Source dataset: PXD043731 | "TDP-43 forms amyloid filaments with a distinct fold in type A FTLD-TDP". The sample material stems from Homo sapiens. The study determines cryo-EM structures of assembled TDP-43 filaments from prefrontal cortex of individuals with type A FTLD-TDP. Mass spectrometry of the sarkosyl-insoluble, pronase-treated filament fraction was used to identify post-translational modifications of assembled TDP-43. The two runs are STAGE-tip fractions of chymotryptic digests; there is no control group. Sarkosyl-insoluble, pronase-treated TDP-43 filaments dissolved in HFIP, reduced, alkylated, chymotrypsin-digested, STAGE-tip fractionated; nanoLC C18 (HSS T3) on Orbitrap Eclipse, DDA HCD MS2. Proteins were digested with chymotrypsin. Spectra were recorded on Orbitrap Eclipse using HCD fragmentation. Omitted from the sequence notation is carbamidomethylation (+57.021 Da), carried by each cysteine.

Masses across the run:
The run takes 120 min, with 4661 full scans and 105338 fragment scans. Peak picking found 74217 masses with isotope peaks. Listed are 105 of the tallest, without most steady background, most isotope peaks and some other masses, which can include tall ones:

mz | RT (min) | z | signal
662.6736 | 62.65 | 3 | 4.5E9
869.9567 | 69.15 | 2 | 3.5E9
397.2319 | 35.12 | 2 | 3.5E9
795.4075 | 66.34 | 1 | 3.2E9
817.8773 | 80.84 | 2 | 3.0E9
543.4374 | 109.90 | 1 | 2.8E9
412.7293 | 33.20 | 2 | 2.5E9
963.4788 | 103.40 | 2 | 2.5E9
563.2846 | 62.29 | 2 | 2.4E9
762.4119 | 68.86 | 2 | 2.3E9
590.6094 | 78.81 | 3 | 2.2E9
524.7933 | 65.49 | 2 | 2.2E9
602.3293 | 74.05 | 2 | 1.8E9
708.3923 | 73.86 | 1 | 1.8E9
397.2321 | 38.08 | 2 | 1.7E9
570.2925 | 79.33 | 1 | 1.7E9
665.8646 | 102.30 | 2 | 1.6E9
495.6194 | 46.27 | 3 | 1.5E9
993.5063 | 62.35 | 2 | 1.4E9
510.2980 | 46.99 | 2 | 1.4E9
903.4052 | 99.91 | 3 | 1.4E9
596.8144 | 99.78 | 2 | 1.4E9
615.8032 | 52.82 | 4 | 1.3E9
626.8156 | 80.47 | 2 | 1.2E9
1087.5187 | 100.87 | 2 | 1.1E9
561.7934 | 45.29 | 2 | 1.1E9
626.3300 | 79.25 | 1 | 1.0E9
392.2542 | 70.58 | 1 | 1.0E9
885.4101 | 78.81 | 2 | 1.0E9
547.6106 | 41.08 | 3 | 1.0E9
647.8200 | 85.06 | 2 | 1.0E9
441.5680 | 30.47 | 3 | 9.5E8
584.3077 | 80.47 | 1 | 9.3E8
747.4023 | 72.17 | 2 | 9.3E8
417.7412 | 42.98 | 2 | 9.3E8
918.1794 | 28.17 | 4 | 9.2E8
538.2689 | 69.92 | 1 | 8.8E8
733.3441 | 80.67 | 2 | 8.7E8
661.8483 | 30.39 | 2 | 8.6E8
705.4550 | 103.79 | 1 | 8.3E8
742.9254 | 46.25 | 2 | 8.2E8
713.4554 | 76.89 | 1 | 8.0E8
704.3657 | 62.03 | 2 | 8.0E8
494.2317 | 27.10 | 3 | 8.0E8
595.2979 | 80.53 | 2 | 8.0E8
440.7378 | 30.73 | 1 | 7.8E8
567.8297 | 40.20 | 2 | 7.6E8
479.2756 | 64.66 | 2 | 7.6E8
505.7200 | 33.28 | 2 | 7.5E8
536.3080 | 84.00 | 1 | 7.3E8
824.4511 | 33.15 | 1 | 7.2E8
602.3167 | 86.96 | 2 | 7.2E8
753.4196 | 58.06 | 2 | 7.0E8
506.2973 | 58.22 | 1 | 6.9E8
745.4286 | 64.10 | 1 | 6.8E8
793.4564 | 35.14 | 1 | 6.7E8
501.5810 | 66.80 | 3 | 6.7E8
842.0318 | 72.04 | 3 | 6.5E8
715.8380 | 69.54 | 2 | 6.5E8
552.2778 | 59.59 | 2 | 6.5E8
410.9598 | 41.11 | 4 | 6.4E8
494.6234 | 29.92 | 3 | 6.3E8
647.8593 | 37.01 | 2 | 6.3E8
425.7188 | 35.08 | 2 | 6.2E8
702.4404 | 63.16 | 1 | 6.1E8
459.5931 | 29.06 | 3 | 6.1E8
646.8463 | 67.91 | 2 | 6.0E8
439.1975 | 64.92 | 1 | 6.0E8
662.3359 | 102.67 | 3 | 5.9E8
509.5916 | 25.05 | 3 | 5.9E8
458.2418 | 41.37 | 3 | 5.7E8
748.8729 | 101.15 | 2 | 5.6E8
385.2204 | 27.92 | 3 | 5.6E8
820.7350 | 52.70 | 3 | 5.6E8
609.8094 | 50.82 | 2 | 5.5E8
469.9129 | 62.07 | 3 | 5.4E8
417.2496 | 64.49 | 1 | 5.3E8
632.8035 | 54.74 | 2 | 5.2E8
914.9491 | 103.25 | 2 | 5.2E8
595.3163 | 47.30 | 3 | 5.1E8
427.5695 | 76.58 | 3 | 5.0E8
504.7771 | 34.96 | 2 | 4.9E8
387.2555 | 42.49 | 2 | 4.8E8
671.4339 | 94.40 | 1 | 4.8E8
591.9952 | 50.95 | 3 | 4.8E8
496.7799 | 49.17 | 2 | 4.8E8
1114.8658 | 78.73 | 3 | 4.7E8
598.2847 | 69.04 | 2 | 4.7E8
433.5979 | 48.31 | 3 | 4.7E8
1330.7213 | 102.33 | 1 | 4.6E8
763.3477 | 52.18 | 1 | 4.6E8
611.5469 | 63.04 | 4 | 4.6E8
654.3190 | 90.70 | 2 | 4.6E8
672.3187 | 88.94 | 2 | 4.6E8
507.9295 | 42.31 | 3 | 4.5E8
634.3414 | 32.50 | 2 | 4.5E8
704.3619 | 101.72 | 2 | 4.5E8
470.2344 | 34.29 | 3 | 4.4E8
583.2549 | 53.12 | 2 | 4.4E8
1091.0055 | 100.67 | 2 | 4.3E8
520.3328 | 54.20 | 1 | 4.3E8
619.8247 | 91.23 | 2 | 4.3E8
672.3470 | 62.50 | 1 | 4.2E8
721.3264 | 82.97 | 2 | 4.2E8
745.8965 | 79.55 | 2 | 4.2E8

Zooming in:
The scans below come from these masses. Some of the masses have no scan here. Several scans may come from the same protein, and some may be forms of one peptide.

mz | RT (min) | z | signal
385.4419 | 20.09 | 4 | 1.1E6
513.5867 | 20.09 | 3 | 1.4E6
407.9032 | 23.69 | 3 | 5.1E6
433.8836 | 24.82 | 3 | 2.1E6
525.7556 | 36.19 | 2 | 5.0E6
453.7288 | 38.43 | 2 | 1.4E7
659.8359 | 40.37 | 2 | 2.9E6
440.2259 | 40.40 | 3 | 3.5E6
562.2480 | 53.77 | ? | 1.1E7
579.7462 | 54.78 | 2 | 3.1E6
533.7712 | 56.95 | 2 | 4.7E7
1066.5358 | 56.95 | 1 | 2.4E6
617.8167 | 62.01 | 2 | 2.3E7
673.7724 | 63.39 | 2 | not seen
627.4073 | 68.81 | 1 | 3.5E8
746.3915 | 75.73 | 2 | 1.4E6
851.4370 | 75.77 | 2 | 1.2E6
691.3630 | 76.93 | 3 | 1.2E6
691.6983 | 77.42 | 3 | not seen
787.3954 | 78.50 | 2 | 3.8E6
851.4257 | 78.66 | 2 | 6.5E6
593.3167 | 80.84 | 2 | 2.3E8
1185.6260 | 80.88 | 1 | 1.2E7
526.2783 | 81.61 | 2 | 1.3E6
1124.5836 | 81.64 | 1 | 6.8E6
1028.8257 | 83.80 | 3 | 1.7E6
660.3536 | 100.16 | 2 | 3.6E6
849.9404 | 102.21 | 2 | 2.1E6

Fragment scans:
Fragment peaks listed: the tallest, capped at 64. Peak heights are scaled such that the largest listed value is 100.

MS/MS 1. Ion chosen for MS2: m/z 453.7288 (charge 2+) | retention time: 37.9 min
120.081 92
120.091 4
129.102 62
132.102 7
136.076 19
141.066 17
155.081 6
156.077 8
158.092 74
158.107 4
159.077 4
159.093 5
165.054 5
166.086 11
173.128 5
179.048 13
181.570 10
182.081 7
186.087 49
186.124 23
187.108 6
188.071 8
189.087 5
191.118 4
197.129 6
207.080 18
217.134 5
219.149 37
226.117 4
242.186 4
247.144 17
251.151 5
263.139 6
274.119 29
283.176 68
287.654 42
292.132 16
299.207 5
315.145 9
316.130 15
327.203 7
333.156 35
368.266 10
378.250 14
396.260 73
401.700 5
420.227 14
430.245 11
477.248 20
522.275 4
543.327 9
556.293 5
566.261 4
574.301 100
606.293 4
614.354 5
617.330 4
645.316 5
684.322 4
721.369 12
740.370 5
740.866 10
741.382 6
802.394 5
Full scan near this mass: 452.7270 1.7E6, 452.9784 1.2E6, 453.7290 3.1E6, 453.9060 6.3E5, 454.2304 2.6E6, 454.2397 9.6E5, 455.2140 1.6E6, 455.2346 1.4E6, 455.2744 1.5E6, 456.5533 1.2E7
Candidate: NAFPGKIC
Estimated confidence: 99%
Peak annotations: 179.05 y1; 292.13 y2; 420.23 y3; 477.25 y4; 574.30 y5; 287.65 y5++; 721.37 y6; 186.09 b2; 333.16 b3; 315.15 b3-H2O; 316.13 b3-NH3; 158.09 a2; 155.08 int. PG; 186.12 int. GK; 242.19 int. KI; 283.18 int. PGK; 299.21 int. GKI; 396.26 int. PGKI; 430.25 int. FPGK; 120.08 imm. F

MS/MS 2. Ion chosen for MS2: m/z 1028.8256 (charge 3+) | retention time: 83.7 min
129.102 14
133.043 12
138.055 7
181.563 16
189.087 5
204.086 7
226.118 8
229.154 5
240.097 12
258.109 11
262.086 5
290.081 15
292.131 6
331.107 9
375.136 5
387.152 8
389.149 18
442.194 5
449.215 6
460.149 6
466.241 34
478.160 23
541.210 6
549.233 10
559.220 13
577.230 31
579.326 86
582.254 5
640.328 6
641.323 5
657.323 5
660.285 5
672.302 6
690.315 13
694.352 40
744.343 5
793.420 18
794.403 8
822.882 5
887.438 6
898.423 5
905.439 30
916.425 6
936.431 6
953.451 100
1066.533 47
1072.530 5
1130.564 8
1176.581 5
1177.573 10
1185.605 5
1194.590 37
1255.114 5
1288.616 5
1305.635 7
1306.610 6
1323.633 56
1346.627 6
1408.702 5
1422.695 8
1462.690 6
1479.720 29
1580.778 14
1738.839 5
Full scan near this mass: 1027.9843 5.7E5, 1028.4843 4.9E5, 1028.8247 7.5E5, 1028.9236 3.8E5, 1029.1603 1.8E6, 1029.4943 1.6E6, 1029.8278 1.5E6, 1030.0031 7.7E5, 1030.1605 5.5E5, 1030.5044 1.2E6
Candidate: STCEVIKSPQTN(deam)GTTGVEQICVDIRQY
Estimated confidence: 90%
Peak annotations: 466.24 y3; 579.33 y4; 694.35 y5; 793.42 y6; 953.45 y7; 1066.53 y8; 1194.59 y9; 1323.63 y10; 1422.70 y11; 1479.72 y12; 1580.78 y13; 1738.84 y15; 189.09 b2; 478.16 b4; 577.23 b5; 690.32 b6; 905.44 b8; 1130.56 b10; 1346.63 b12; 292.13 y2-H2O; 449.22 y3-NH3; 936.43 y7-NH3; 1176.58 y9-H2O; 1177.57 y9-NH3; 1305.64 y10-H2O; 1306.61 y10-NH3; 1462.69 y12-NH3; 331.11 b3-H2O; 460.15 b4-H2O; 559.22 b5-H2O; 672.30 b6-H2O; 887.44 b8-H2O; 744.34 b14-NH3++; 822.88 b16-H2O++; 549.23 a5; 226.12 int. PQ; 240.10 int. EQ-H2O; 258.11 int. EQ; 262.09 int. TC; 290.08 int. CE; 375.14 int. CVD; 389.15 int. CEV; 442.19 int. PQTN(deam); 133.04 imm. C(cam)

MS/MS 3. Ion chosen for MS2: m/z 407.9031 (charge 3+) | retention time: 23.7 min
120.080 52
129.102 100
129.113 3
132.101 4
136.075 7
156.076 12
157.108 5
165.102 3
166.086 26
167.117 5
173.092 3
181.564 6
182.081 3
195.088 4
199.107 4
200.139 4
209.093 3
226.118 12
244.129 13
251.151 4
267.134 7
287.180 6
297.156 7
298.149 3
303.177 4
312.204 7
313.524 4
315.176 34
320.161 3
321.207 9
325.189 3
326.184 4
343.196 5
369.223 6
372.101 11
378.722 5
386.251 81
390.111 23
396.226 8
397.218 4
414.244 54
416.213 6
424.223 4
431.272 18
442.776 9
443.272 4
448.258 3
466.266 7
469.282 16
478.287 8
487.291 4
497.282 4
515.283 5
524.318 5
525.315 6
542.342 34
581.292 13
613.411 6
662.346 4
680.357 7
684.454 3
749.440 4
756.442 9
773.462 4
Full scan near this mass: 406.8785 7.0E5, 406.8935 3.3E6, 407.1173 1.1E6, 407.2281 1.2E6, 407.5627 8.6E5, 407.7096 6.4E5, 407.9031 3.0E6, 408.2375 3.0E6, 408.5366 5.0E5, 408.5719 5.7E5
Candidate: RTGVKVDKATF
Estimated confidence: 99%
Peak annotations: 166.09 y1; 267.13 y2; 466.27 y4; 581.29 y5; 680.36 y6; 303.18 y8+++; 315.18 b3; 414.24 b4; 542.34 b5; 321.21 b6++; 756.44 b7; 378.72 b7++; 478.29 b9++; 320.16 y3-H2O; 448.26 y4-H2O; 662.35 y6-H2O; 298.15 b3-NH3; 397.22 b4-NH3; 525.32 b5-NH3; 312.20 b6-H2O++; 469.28 b9-H2O++; 129.11 a1; 287.18 a3; 386.25 a4; 173.09 int. AT; 200.14 int. KA; 244.13 int. DK; 343.20 int. KVD; 416.21 int. DKAT; 120.08 imm. F

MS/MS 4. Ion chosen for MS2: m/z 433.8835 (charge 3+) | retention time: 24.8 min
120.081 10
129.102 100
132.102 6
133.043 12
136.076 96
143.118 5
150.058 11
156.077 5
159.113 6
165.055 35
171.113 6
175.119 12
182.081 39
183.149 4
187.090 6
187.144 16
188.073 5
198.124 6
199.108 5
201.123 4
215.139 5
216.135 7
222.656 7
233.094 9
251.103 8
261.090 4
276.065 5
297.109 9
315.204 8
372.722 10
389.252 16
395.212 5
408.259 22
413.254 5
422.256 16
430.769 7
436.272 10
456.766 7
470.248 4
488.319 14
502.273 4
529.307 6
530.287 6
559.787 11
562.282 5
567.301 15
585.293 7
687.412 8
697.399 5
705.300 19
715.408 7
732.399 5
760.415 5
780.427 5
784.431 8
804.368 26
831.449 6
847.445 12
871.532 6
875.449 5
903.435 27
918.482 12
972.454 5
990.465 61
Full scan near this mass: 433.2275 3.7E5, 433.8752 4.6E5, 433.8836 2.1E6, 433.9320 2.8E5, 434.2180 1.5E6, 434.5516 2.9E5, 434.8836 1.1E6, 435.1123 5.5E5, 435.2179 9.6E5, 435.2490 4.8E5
Candidate: KSVVSRSVCDY
Estimated confidence: 99%
Peak annotations: 182.08 y1; 297.11 y2; 216.14 b2; 315.20 b3; 372.72 b7++; 422.26 b8++; 502.27 b9++; 559.79 b10++; 198.12 b2-H2O; 199.11 b2-NH3; 413.25 b8-H2O++; 133.04 imm. C(cam); 136.08 imm. Y

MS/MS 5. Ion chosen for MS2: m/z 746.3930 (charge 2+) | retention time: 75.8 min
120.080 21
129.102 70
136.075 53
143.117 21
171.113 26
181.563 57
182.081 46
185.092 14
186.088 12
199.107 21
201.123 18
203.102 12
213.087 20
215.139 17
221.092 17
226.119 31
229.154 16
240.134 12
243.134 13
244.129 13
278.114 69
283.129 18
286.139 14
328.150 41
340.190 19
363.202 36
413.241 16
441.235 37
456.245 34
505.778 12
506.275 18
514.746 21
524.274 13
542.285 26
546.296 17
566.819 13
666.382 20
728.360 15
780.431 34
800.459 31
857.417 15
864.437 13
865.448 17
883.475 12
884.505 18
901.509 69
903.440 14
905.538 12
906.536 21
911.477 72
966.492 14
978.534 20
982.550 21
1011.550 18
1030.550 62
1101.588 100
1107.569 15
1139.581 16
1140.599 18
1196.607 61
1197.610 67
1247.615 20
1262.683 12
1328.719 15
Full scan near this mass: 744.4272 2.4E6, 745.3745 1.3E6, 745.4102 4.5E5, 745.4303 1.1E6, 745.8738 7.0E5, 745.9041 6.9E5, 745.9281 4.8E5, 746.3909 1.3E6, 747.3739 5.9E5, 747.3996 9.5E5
Candidate: YGGLAETAQRAELL
Estimated confidence: 99%
Peak annotations: 800.46 y7; 901.51 y8; 1030.55 y9; 1101.59 y10; 1328.72 y13; 221.09 b2; 278.11 b3; 524.27 b10++; 1247.62 b12; 542.29 y10-H2O++; 136.08 imm. Y

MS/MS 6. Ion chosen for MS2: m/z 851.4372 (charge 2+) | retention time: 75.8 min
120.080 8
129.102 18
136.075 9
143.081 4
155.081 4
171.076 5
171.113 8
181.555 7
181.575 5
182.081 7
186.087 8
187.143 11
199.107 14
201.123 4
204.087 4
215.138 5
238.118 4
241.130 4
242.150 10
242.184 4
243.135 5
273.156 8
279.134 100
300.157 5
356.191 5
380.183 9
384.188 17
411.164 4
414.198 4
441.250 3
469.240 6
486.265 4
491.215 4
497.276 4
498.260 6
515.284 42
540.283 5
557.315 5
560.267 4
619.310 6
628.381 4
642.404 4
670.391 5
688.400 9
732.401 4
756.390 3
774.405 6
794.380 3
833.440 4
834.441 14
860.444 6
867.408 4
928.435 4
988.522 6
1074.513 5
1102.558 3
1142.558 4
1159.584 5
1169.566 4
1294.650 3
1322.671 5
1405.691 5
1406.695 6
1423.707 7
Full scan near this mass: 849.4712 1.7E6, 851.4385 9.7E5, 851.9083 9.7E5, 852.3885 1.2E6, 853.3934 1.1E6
Candidate: TITGSTNVGDQLPTGQL
Estimated confidence: 90%
Peak annotations: 515.28 y5; 215.14 b2; 774.41 b8; 1074.51 b11; 242.15 y2-H2O; 243.14 y2-NH3; 300.16 y3-NH3; 497.28 y5-H2O; 498.26 y5-NH3; 756.39 b8-H2O; 928.44 b10-H2O; 1169.57 b12-H2O; 187.14 a2

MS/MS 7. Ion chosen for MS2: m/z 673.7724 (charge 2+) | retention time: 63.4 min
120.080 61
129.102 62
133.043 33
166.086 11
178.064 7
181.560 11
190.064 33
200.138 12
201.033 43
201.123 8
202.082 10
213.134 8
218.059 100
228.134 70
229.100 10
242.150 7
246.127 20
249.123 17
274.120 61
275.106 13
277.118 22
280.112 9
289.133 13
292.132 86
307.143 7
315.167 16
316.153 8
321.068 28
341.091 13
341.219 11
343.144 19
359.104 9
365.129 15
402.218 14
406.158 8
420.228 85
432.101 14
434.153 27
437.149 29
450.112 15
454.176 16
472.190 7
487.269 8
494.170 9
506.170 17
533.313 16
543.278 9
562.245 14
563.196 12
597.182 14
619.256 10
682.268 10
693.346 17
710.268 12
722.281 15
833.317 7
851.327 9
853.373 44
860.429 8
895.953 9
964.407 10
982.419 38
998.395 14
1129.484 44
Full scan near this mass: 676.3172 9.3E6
Candidate: GCFECCIKCL
Estimated confidence: 99%
Peak annotations: 292.13 y2; 420.23 y3; 533.31 y4; 693.35 y5; 853.37 y6; 982.42 y7; 1129.48 y8; 218.06 b2; 365.13 b3; 494.17 b4; 274.12 y2-H2O; 402.22 y3-H2O; 964.41 y7-H2O; 190.06 a2; 432.10 int. ECC-H2O; 434.15 int. CCI; 437.15 int. CFE; 450.11 int. ECC; 562.25 int. CCIK; 563.20 int. ECCI; 597.18 int. CFEC; 120.08 imm. F; 133.04 imm. C(cam)

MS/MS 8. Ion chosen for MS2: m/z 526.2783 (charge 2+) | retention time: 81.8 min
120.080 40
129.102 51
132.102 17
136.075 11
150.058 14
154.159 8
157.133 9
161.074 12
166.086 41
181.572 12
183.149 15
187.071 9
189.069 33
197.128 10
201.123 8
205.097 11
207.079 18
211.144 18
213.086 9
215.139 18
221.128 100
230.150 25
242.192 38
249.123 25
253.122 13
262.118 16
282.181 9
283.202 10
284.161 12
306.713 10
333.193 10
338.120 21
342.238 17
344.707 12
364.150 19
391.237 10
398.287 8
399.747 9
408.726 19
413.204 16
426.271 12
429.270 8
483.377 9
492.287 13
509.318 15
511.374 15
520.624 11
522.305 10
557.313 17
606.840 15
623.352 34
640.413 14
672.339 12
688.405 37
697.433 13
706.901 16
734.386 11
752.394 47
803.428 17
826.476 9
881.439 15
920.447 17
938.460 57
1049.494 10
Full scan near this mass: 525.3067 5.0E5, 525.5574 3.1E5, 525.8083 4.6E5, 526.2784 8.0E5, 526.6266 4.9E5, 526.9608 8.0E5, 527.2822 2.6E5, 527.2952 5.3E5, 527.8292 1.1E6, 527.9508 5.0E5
Candidate: TFDPVTKML
Estimated confidence: 99%
Peak annotations: 132.10 y1; 391.24 y3; 492.29 y4; 688.41 y6; 344.71 y6++; 803.43 y7; 249.12 b2; 364.15 b3; 920.45 b8; 221.13 a2; 413.20 int. DPVT; 426.27 int. PVTK; 557.31 int. PVTKM; 120.08 imm. F

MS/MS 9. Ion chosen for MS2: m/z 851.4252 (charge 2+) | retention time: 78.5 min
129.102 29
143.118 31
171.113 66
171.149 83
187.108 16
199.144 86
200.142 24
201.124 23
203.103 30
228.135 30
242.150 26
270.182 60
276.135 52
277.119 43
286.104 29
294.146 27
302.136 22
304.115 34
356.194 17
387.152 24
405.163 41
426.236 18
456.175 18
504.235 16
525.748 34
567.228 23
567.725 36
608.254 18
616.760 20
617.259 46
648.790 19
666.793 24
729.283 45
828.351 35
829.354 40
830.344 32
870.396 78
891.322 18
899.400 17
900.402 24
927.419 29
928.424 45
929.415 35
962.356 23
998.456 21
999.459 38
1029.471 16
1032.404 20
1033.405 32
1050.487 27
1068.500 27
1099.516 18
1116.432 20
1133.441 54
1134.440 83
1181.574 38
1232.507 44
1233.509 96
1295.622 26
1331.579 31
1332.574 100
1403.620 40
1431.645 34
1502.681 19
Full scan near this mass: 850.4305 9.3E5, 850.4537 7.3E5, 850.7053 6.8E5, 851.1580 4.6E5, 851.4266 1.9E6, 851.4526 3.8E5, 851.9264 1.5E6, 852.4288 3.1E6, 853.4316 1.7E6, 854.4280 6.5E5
Candidate: AGASKPDENPTINLQF
Estimated confidence: 90%
Peak annotations: 294.15 y2; 870.40 b9; 1068.50 b11; 1181.57 b12; 1295.62 b13; 276.14 y2-H2O; 277.12 y2-NH3; 1050.49 b11-H2O; 525.75 b11-H2O++

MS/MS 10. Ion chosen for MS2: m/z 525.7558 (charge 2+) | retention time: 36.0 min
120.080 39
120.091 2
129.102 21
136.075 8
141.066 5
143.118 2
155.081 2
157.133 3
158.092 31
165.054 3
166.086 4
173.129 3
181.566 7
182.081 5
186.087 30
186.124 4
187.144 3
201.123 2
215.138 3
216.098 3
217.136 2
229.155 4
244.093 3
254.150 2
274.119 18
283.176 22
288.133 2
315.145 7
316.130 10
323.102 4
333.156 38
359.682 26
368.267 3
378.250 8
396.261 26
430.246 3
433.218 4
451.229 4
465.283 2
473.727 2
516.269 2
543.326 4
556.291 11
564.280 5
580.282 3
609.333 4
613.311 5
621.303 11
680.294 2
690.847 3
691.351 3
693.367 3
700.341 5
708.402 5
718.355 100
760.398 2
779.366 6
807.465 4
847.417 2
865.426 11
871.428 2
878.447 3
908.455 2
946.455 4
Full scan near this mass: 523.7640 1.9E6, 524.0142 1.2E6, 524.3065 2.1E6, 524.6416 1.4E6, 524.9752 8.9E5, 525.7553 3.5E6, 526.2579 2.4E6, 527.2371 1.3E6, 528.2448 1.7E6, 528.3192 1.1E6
Relative to scan 1, this peptide measures about 144.05 Da heavier. The peaks in common include that scan's b2 and b3. Shifted by that mass, divided by the ion's charge: that scan's y1 to 323.10 (y3 here), y3 to 564.28 (y5 here), y4 to 621.30 (y6 here), y5 to 718.36 (y7 here), y5++ to 359.68 (y7++ here).
Candidate: NAFPGKICGS
Estimated confidence: 99%
Peak annotations: 323.10 y3; 564.28 y5; 621.30 y6; 718.36 y7; 359.68 y7++; 865.43 y8; 433.22 y8++; 186.09 b2; 333.16 b3; 700.34 y7-H2O; 847.42 y8-H2O; 315.15 b3-H2O; 316.13 b3-NH3; 158.09 a2; 155.08 int. PG; 186.12 int. GK; 283.18 int. PGK; 396.26 int. PGKI; 430.25 int. FPGK; 556.29 int. PGKIC; 613.31 int. PGKICG; 120.08 imm. F

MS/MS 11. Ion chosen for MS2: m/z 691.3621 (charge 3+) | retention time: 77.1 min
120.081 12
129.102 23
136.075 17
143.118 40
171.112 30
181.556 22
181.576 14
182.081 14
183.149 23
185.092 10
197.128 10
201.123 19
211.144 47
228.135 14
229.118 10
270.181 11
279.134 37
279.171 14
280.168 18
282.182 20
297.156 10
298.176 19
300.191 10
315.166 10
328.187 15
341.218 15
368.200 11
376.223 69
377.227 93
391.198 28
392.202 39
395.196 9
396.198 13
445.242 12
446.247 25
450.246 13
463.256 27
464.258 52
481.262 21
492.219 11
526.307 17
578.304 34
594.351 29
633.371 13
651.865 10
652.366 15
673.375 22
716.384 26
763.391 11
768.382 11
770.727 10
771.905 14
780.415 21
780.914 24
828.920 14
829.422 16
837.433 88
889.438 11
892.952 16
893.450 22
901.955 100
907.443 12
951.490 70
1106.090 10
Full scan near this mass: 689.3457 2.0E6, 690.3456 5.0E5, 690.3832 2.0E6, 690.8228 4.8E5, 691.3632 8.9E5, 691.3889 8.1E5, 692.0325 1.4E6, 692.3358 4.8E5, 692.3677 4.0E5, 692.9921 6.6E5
Candidate: GIVENQEDLIGRDVVRPY
Estimated confidence: 99%
Peak annotations: 182.08 y1; 279.13 y2; 633.37 y5; 481.26 y8++; 594.35 y10++; 651.87 y11++; 716.38 y12++; 780.42 y13++; 837.43 y14++; 901.96 y15++; 951.49 y16++; 171.11 b2; 270.18 b3; 771.91 y13-NH3++; 828.92 y14-NH3++; 892.95 y15-H2O++; 893.45 y15-NH3++; 143.12 a2; 136.08 imm. Y; 652.37 y11++ isotope; 780.91 y13++ isotope; 829.42 y14-NH3++ isotope

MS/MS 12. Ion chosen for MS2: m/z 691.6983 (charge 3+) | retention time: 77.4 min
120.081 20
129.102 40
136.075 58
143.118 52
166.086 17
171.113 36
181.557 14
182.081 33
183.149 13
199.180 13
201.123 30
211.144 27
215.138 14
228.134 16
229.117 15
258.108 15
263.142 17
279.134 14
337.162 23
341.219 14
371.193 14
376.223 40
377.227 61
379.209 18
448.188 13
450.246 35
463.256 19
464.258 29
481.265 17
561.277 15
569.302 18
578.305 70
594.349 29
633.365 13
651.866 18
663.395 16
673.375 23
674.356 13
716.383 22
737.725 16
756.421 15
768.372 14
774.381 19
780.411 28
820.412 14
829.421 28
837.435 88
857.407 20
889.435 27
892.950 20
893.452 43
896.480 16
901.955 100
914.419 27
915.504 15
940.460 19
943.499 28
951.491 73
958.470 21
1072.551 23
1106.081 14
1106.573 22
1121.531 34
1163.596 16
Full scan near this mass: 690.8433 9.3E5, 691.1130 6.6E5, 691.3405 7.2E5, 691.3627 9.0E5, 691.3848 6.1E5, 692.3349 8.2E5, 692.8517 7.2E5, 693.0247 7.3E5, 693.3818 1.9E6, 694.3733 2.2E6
Candidate: GIVENQEDLIGRDVVRPY with an M+1 precursor
Estimated confidence: 99%
Peak annotations: 182.08 y1; 279.13 y2; 633.37 y5; 481.27 y8++; 594.35 y10++; 651.87 y11++; 716.38 y12++; 780.41 y13++; 837.44 y14++; 901.96 y15++; 951.49 y16++; 171.11 b2; 892.95 y15-H2O++; 893.45 y15-NH3++; 143.12 a2; 136.08 imm. Y

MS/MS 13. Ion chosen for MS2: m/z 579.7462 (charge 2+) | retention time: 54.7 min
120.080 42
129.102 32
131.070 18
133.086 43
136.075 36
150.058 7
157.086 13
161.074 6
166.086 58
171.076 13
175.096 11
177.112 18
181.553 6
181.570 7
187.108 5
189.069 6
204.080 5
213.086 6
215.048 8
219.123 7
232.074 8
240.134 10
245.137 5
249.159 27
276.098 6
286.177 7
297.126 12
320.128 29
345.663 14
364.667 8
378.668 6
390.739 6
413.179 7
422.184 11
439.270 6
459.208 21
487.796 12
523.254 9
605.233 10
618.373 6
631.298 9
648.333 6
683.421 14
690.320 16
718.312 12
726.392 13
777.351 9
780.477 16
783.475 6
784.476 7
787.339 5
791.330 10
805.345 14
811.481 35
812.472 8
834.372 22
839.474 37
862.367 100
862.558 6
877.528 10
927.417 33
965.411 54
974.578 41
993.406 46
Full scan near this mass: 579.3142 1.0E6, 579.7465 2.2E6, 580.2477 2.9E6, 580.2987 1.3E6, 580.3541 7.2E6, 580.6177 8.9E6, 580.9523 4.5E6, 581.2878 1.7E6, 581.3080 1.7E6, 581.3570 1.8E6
Candidate: ACGRCISGMF
Estimated confidence: 99%
Peak annotations: 166.09 y1; 297.13 y2; 927.42 y8; 232.07 b2; 605.23 b5; 718.31 b6; 805.35 b7; 862.37 b8; 993.41 b9; 787.34 b7-H2O; 204.08 a2; 690.32 a6; 777.35 a7; 834.37 a8; 965.41 a9; 120.08 imm. F

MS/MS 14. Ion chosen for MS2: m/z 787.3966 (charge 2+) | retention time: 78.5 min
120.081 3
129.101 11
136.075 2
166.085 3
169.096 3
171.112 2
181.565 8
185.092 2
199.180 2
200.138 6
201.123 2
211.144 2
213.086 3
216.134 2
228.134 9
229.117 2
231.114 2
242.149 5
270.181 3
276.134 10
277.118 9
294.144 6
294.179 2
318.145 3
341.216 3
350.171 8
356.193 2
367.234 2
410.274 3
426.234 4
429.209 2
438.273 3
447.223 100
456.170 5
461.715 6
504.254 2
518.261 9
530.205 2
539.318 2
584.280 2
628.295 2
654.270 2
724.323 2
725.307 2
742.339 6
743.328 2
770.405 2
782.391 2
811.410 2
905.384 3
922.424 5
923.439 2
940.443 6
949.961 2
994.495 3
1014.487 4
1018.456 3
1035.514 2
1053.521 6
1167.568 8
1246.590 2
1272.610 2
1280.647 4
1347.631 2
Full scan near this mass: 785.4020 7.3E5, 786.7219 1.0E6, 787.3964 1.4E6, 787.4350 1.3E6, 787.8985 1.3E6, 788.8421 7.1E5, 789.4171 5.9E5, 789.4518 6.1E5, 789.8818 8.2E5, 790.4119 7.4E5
Compared with scan 9, this peptide measures about 128.06 Da lighter. The peaks in common include that scan's y2. Moved by the same mass: that scan's b9 to 742.34 (b7 here), b11 to 940.44 (b9 here), b12 to 1053.52 (b10 here), b13 to 1167.57 (b11 here).
Candidate: ASKPDENPTINLQF
Estimated confidence: 99%
Peak annotations: 166.09 y1; 294.14 y2; 628.30 b6; 742.34 b7; 940.44 b9; 1053.52 b10; 1167.57 b11; 584.28 b11++; 1280.65 b12; 276.13 y2-H2O; 277.12 y2-NH3; 504.25 y4-NH3; 724.32 b7-H2O; 725.31 b7-NH3; 922.42 b9-H2O; 461.72 b9-H2O++; 1035.51 b10-H2O; 518.26 b10-H2O++; 341.22 int. INL; 356.19 int. NLQ; 426.23 int. NPTI; 456.17 int. PDEN; 539.32 int. PTINL; 654.27 int. PDENPT; 120.08 imm. F

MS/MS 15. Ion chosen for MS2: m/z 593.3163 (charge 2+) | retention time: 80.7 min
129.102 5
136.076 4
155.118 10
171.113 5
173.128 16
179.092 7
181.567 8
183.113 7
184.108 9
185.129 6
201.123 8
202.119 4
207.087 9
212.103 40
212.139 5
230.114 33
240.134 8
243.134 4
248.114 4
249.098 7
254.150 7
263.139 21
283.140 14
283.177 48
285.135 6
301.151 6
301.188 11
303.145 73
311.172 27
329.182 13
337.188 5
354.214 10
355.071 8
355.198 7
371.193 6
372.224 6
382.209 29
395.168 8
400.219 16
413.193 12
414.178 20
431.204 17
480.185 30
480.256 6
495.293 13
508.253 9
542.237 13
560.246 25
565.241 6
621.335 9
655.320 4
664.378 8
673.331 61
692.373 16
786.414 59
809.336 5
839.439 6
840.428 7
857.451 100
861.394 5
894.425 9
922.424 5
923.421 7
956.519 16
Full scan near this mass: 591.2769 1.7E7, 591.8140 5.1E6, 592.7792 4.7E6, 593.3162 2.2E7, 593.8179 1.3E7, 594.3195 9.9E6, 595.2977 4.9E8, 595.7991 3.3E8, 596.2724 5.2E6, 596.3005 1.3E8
Candidate: AGTVAILEQHF
Estimated confidence: 99%
Peak annotations: 303.15 y2; 431.20 y3; 560.25 y4; 673.33 y5; 786.41 y6; 857.45 y7; 956.52 y8; 230.11 b3; 329.18 b4; 400.22 b5; 285.14 y2-H2O; 413.19 y3-H2O; 414.18 y3-NH3; 542.24 y4-H2O; 655.32 y5-H2O; 839.44 y7-H2O; 840.43 y7-NH3; 212.10 b3-H2O; 311.17 b4-H2O; 382.21 b5-H2O; 495.29 b6-H2O; 202.12 a3; 301.19 a4; 372.22 a5; 171.11 int. VA; 173.13 int. TV-CO; 183.11 int. TV-H2O; 185.13 int. AI; 201.12 int. TV; 243.13 int. LE; 371.19 int. LEQ; 395.17 int. EQH; 508.25 int. LEQH

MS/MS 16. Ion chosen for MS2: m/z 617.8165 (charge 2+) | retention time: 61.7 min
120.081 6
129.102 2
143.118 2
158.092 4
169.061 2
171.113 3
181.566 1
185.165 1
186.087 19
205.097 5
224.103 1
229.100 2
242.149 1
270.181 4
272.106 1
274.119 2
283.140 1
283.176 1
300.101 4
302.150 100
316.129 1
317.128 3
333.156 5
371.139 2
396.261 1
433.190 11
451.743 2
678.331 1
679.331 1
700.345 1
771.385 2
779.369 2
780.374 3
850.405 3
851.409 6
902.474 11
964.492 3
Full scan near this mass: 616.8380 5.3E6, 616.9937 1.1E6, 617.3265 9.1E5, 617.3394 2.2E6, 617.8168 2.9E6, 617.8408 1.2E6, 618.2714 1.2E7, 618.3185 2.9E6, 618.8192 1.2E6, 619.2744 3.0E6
Compared with scan 10, the neutral mass is about 184.12 Da heavier. The peaks in common include scan 10's b2 and b3. Moved by the same mass, divided by the ion's charge: that scan's y7 to 902.47 (y9 here), y7++ to 451.74 (y9++ here).
Candidate: NAFPGKICGSAL
Estimated confidence: 60%
Not ruled out: other [40%]
Peak annotations: 902.47 y9; 451.74 y9++; 186.09 b2; 333.16 b3; 169.06 b2-NH3; 316.13 b3-NH3; 158.09 a2; 283.18 int. PGK; 302.15 int. FPG; 396.26 int. PGKI; 120.08 imm. F

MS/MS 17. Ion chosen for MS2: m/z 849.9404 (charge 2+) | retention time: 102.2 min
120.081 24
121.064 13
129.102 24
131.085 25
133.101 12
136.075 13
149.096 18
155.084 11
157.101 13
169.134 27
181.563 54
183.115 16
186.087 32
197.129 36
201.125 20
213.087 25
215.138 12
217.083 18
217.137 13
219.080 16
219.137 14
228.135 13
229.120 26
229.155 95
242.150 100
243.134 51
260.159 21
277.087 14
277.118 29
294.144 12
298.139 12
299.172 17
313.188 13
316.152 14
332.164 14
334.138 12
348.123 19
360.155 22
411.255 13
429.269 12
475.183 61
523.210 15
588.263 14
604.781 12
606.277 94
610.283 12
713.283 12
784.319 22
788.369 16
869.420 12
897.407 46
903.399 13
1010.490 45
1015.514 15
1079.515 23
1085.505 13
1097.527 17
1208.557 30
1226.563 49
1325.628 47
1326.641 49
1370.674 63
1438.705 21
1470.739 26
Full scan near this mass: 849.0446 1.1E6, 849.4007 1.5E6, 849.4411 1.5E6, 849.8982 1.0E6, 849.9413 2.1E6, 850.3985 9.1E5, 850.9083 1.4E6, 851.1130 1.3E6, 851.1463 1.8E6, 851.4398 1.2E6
Candidate: STNASDHALLSEVIQL with an M+1 precursor
Estimated confidence: 99%
Peak annotations: 260.16 y2; 713.28 b7; 784.32 b8; 897.41 b9; 1010.49 b10; 1097.53 b11; 1226.56 b12; 1325.63 b13; 1438.71 b14; 242.15 y2-H2O; 243.13 y2-NH3; 1079.52 b11-H2O; 1208.56 b12-H2O; 604.78 b12-H2O++; 1326.64 b13 isotope

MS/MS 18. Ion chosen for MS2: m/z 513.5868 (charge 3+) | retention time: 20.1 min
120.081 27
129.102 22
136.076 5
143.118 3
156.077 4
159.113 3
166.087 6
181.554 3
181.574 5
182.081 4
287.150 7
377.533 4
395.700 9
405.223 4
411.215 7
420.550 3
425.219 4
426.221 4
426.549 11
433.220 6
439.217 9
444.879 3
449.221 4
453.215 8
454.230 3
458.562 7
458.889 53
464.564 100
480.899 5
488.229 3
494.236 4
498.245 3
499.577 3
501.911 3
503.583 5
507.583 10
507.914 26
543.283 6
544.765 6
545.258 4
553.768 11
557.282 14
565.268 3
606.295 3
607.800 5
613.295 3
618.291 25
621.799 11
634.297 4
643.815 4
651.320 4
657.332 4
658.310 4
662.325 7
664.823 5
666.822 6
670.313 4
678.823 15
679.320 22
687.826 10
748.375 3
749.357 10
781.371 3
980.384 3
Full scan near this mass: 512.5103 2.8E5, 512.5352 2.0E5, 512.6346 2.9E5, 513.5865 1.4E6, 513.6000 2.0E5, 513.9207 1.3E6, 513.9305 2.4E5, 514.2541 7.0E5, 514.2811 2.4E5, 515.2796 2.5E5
Candidate: FREGGSRSPRENF
Estimated confidence: 99%
Peak annotations: 166.09 y1; 565.27 y4; 662.33 y5; 749.36 y6; 553.77 y10++; 618.29 y11++; 464.56 y12+++; 433.22 b3; 634.30 b6; 395.70 b7++; 439.22 b8++; 488.23 y8-NH3++; 544.77 y10-H2O++; 545.26 y10-NH3++; 687.83 y12-NH3++; 287.15 b2-NH3; 557.28 b10-NH3++; 621.80 b11-NH3++; 678.82 b12-NH3++; 405.22 a3; 606.30 a6; 507.58 precursor-H2O+++; 507.91 precursor-NH3+++; 120.08 imm. F; 679.32 b12-NH3++ isotope

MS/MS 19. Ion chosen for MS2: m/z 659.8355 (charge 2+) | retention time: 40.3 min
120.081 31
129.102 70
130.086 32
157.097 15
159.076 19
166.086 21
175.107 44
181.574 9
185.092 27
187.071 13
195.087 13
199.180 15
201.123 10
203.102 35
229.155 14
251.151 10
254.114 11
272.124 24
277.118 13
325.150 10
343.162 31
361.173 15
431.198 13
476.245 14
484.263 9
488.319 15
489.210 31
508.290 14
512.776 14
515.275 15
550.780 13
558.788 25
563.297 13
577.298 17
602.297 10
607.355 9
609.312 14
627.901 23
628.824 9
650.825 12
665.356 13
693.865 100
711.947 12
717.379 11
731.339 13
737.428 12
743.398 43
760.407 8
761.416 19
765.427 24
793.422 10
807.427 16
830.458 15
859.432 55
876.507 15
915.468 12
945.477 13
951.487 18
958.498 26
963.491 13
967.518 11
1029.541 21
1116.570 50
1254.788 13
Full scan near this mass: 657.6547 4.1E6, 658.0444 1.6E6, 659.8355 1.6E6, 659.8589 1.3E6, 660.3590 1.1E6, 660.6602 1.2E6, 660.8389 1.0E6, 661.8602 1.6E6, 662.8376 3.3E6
Candidate: TTSAVKELHGEF
Estimated confidence: 99%
Peak annotations: 166.09 y1; 489.21 y4; 602.30 y5; 731.34 y6; 859.43 y7; 958.50 y8; 1029.54 y9; 515.28 y9++; 1116.57 y10; 558.79 y10++; 609.31 y11++; 203.10 b2; 361.17 b4; 717.38 b7; 830.46 b8; 967.52 b9; 484.26 b9++; 512.78 b10++; 577.30 b11++; 277.12 y2-H2O; 185.09 b2-H2O; 272.12 b3-H2O; 343.16 b4-H2O; 175.11 a2; 650.83 precursor-H2O++; 159.08 int. SA; 187.07 int. GE; 195.09 int. HG; 251.15 int. LH; 508.29 int. KELH; 120.08 imm. F

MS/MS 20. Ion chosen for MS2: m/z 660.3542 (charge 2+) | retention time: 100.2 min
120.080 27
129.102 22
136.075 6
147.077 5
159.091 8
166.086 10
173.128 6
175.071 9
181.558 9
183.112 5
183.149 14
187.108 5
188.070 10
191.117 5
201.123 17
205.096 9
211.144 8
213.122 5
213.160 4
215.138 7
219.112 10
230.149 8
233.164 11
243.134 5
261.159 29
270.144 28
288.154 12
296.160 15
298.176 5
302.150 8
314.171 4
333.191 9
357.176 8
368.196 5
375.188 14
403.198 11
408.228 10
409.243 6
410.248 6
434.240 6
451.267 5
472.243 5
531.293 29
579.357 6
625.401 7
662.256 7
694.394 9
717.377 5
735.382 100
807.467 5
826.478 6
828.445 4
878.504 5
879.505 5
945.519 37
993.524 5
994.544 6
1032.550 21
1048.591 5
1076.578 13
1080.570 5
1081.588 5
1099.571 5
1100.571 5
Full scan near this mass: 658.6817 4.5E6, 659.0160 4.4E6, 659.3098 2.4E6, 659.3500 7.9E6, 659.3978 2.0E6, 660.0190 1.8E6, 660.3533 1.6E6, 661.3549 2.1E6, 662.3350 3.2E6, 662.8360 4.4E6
Candidate: SSLSPIPGFTKW
Estimated confidence: 99%
Peak annotations: 205.10 y1; 333.19 y2; 434.24 y3; 735.38 y6; 368.20 y6++; 945.52 y8; 1032.55 y9; 175.07 b2; 288.15 b3; 375.19 b4; 472.24 b5; 717.38 y6-H2O; 270.14 b3-H2O; 357.18 b4-H2O; 147.08 a2; 173.13 int. SL-CO; 183.11 int. SL-H2O; 183.15 int. PI-CO; 201.12 int. SL; 211.14 int. PI; 230.15 int. TK; 298.18 int. LSP; 302.15 int. PGF; 403.20 int. PGFT; 531.29 int. PGFTK; 120.08 imm. F; 159.09 imm. W
Looks chimeric with: LRELISNASDALDKIRY, 3+, precursor 659.70. Ions: 451.27 y3; 579.36 y4; 625.40 b5; 807.47 y6; 826.48 b7; 878.50 y7; 1080.57 y9; 1099.57 b10

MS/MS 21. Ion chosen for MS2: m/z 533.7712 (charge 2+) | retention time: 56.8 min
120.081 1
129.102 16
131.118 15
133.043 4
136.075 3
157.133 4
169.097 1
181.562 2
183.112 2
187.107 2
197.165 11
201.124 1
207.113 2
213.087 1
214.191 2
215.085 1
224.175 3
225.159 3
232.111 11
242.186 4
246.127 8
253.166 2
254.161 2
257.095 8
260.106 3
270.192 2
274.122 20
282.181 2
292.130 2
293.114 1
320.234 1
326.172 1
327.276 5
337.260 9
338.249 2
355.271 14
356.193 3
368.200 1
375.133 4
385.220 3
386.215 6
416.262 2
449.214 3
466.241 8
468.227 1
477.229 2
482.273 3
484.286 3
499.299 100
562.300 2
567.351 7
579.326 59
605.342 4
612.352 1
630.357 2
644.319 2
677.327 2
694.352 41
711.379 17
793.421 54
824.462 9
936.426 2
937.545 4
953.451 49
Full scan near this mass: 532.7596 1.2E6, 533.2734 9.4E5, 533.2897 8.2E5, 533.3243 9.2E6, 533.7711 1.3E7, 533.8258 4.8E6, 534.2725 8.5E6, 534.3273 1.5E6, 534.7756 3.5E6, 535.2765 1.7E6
Against scan 2, the neutral mass is about 2017.93 Da lighter. Shared peaks include scan 2's y3, y4, y5, y6 and y7.
Candidate: ICVDIRQY
Estimated confidence: 99%
Peak annotations: 466.24 y3; 579.33 y4; 694.35 y5; 793.42 y6; 953.45 y7; 477.23 y7++; 274.12 b2; 292.13 y2-H2O; 293.11 y2-NH3; 449.21 y3-NH3; 562.30 y4-NH3; 677.33 y5-NH3; 936.43 y7-NH3; 468.23 y7-H2O++; 246.13 a2; 232.11 int. CV-CO; 260.11 int. CV; 270.19 int. IR; 375.13 int. CVD; 385.22 int. DIR; 484.29 int. VDIR; 133.04 imm. C(cam); 136.08 imm. Y

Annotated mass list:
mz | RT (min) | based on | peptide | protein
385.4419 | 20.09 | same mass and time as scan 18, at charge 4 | FREGGSRSPRENF | DGKI
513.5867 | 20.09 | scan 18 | FREGGSRSPRENF | DGKI
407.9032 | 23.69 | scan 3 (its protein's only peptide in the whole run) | RTGVKVDKATF | ARHGDIB (rests on one peptide)
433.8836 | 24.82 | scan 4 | KSVVSRSVCDY | AP3M2
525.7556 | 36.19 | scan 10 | NAFPGKICGS | GPM6B
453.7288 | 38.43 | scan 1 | NAFPGKIC | GPM6B
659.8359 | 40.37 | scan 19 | TTSAVKELHGEF | GPM6B
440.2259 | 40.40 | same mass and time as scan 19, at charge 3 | TTSAVKELHGEF | GPM6B
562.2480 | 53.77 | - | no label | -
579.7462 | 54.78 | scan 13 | ACGRCISGMF | GPM6B
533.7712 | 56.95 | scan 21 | ICVDIRQY | GPM6B
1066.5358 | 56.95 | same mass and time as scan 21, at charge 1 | ICVDIRQY | GPM6B
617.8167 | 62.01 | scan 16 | NAFPGKICGSAL (uncertain) | GPM6B, if the peptide is right
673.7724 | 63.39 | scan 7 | GCFECCIKCL | GPM6B (or a close relative)
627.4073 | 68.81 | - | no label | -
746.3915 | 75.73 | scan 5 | YGGLAETAQRAELL | MLYCD
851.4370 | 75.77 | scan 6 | TITGSTNVGDQLPTGQL | AP3M2
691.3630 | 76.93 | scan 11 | GIVENQEDLIGRDVVRPY | TRPM3
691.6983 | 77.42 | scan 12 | GIVENQEDLIGRDVVRPY with an M+1 precursor | TRPM3
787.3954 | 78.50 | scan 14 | ASKPDENPTINLQF | AP3M2
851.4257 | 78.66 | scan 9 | AGASKPDENPTINLQF | AP3M2
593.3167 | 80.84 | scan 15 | AGTVAILEQHF | GPM6B
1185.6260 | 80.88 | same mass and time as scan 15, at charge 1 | AGTVAILEQHF | GPM6B
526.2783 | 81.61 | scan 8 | TFDPVTKML | AP3M2
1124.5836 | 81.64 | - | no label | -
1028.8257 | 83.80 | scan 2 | STCEVIKSPQTN(deam)GTTGVEQICVDIRQY | GPM6B
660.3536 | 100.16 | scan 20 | SSLSPIPGFTKW | MLYCD
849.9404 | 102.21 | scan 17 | STNASDHALLSEVIQL with an M+1 precursor | GPM6B

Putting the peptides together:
- Scans 1, 2, 7, 10, 13, 15, 17, 19 and 21: 9 peptides of Neuronal membrane glycoprotein M6-b (GPM6B, Q13491). These scans cover residues 21-30, 60-86, 112-123, 127-136, 166-192 and 198-207 of its 265 residues. 1 of the peptides could also come from a close relative. Scan 16 may belong here too.
- Scans 4, 6, 8, 9 and 14: 5 peptides of AP-3 complex subunit mu-2 (AP3M2, P53677). These scans cover residues 21-31, 146-162, 331-339 and 362-377 of its 418 residues.
- Scans 5 and 20: 2 peptides of Malonyl-CoA decarboxylase, mitochondrial (MLYCD, O95822). These scans cover residues 75-88 and 326-337 of its 493 residues.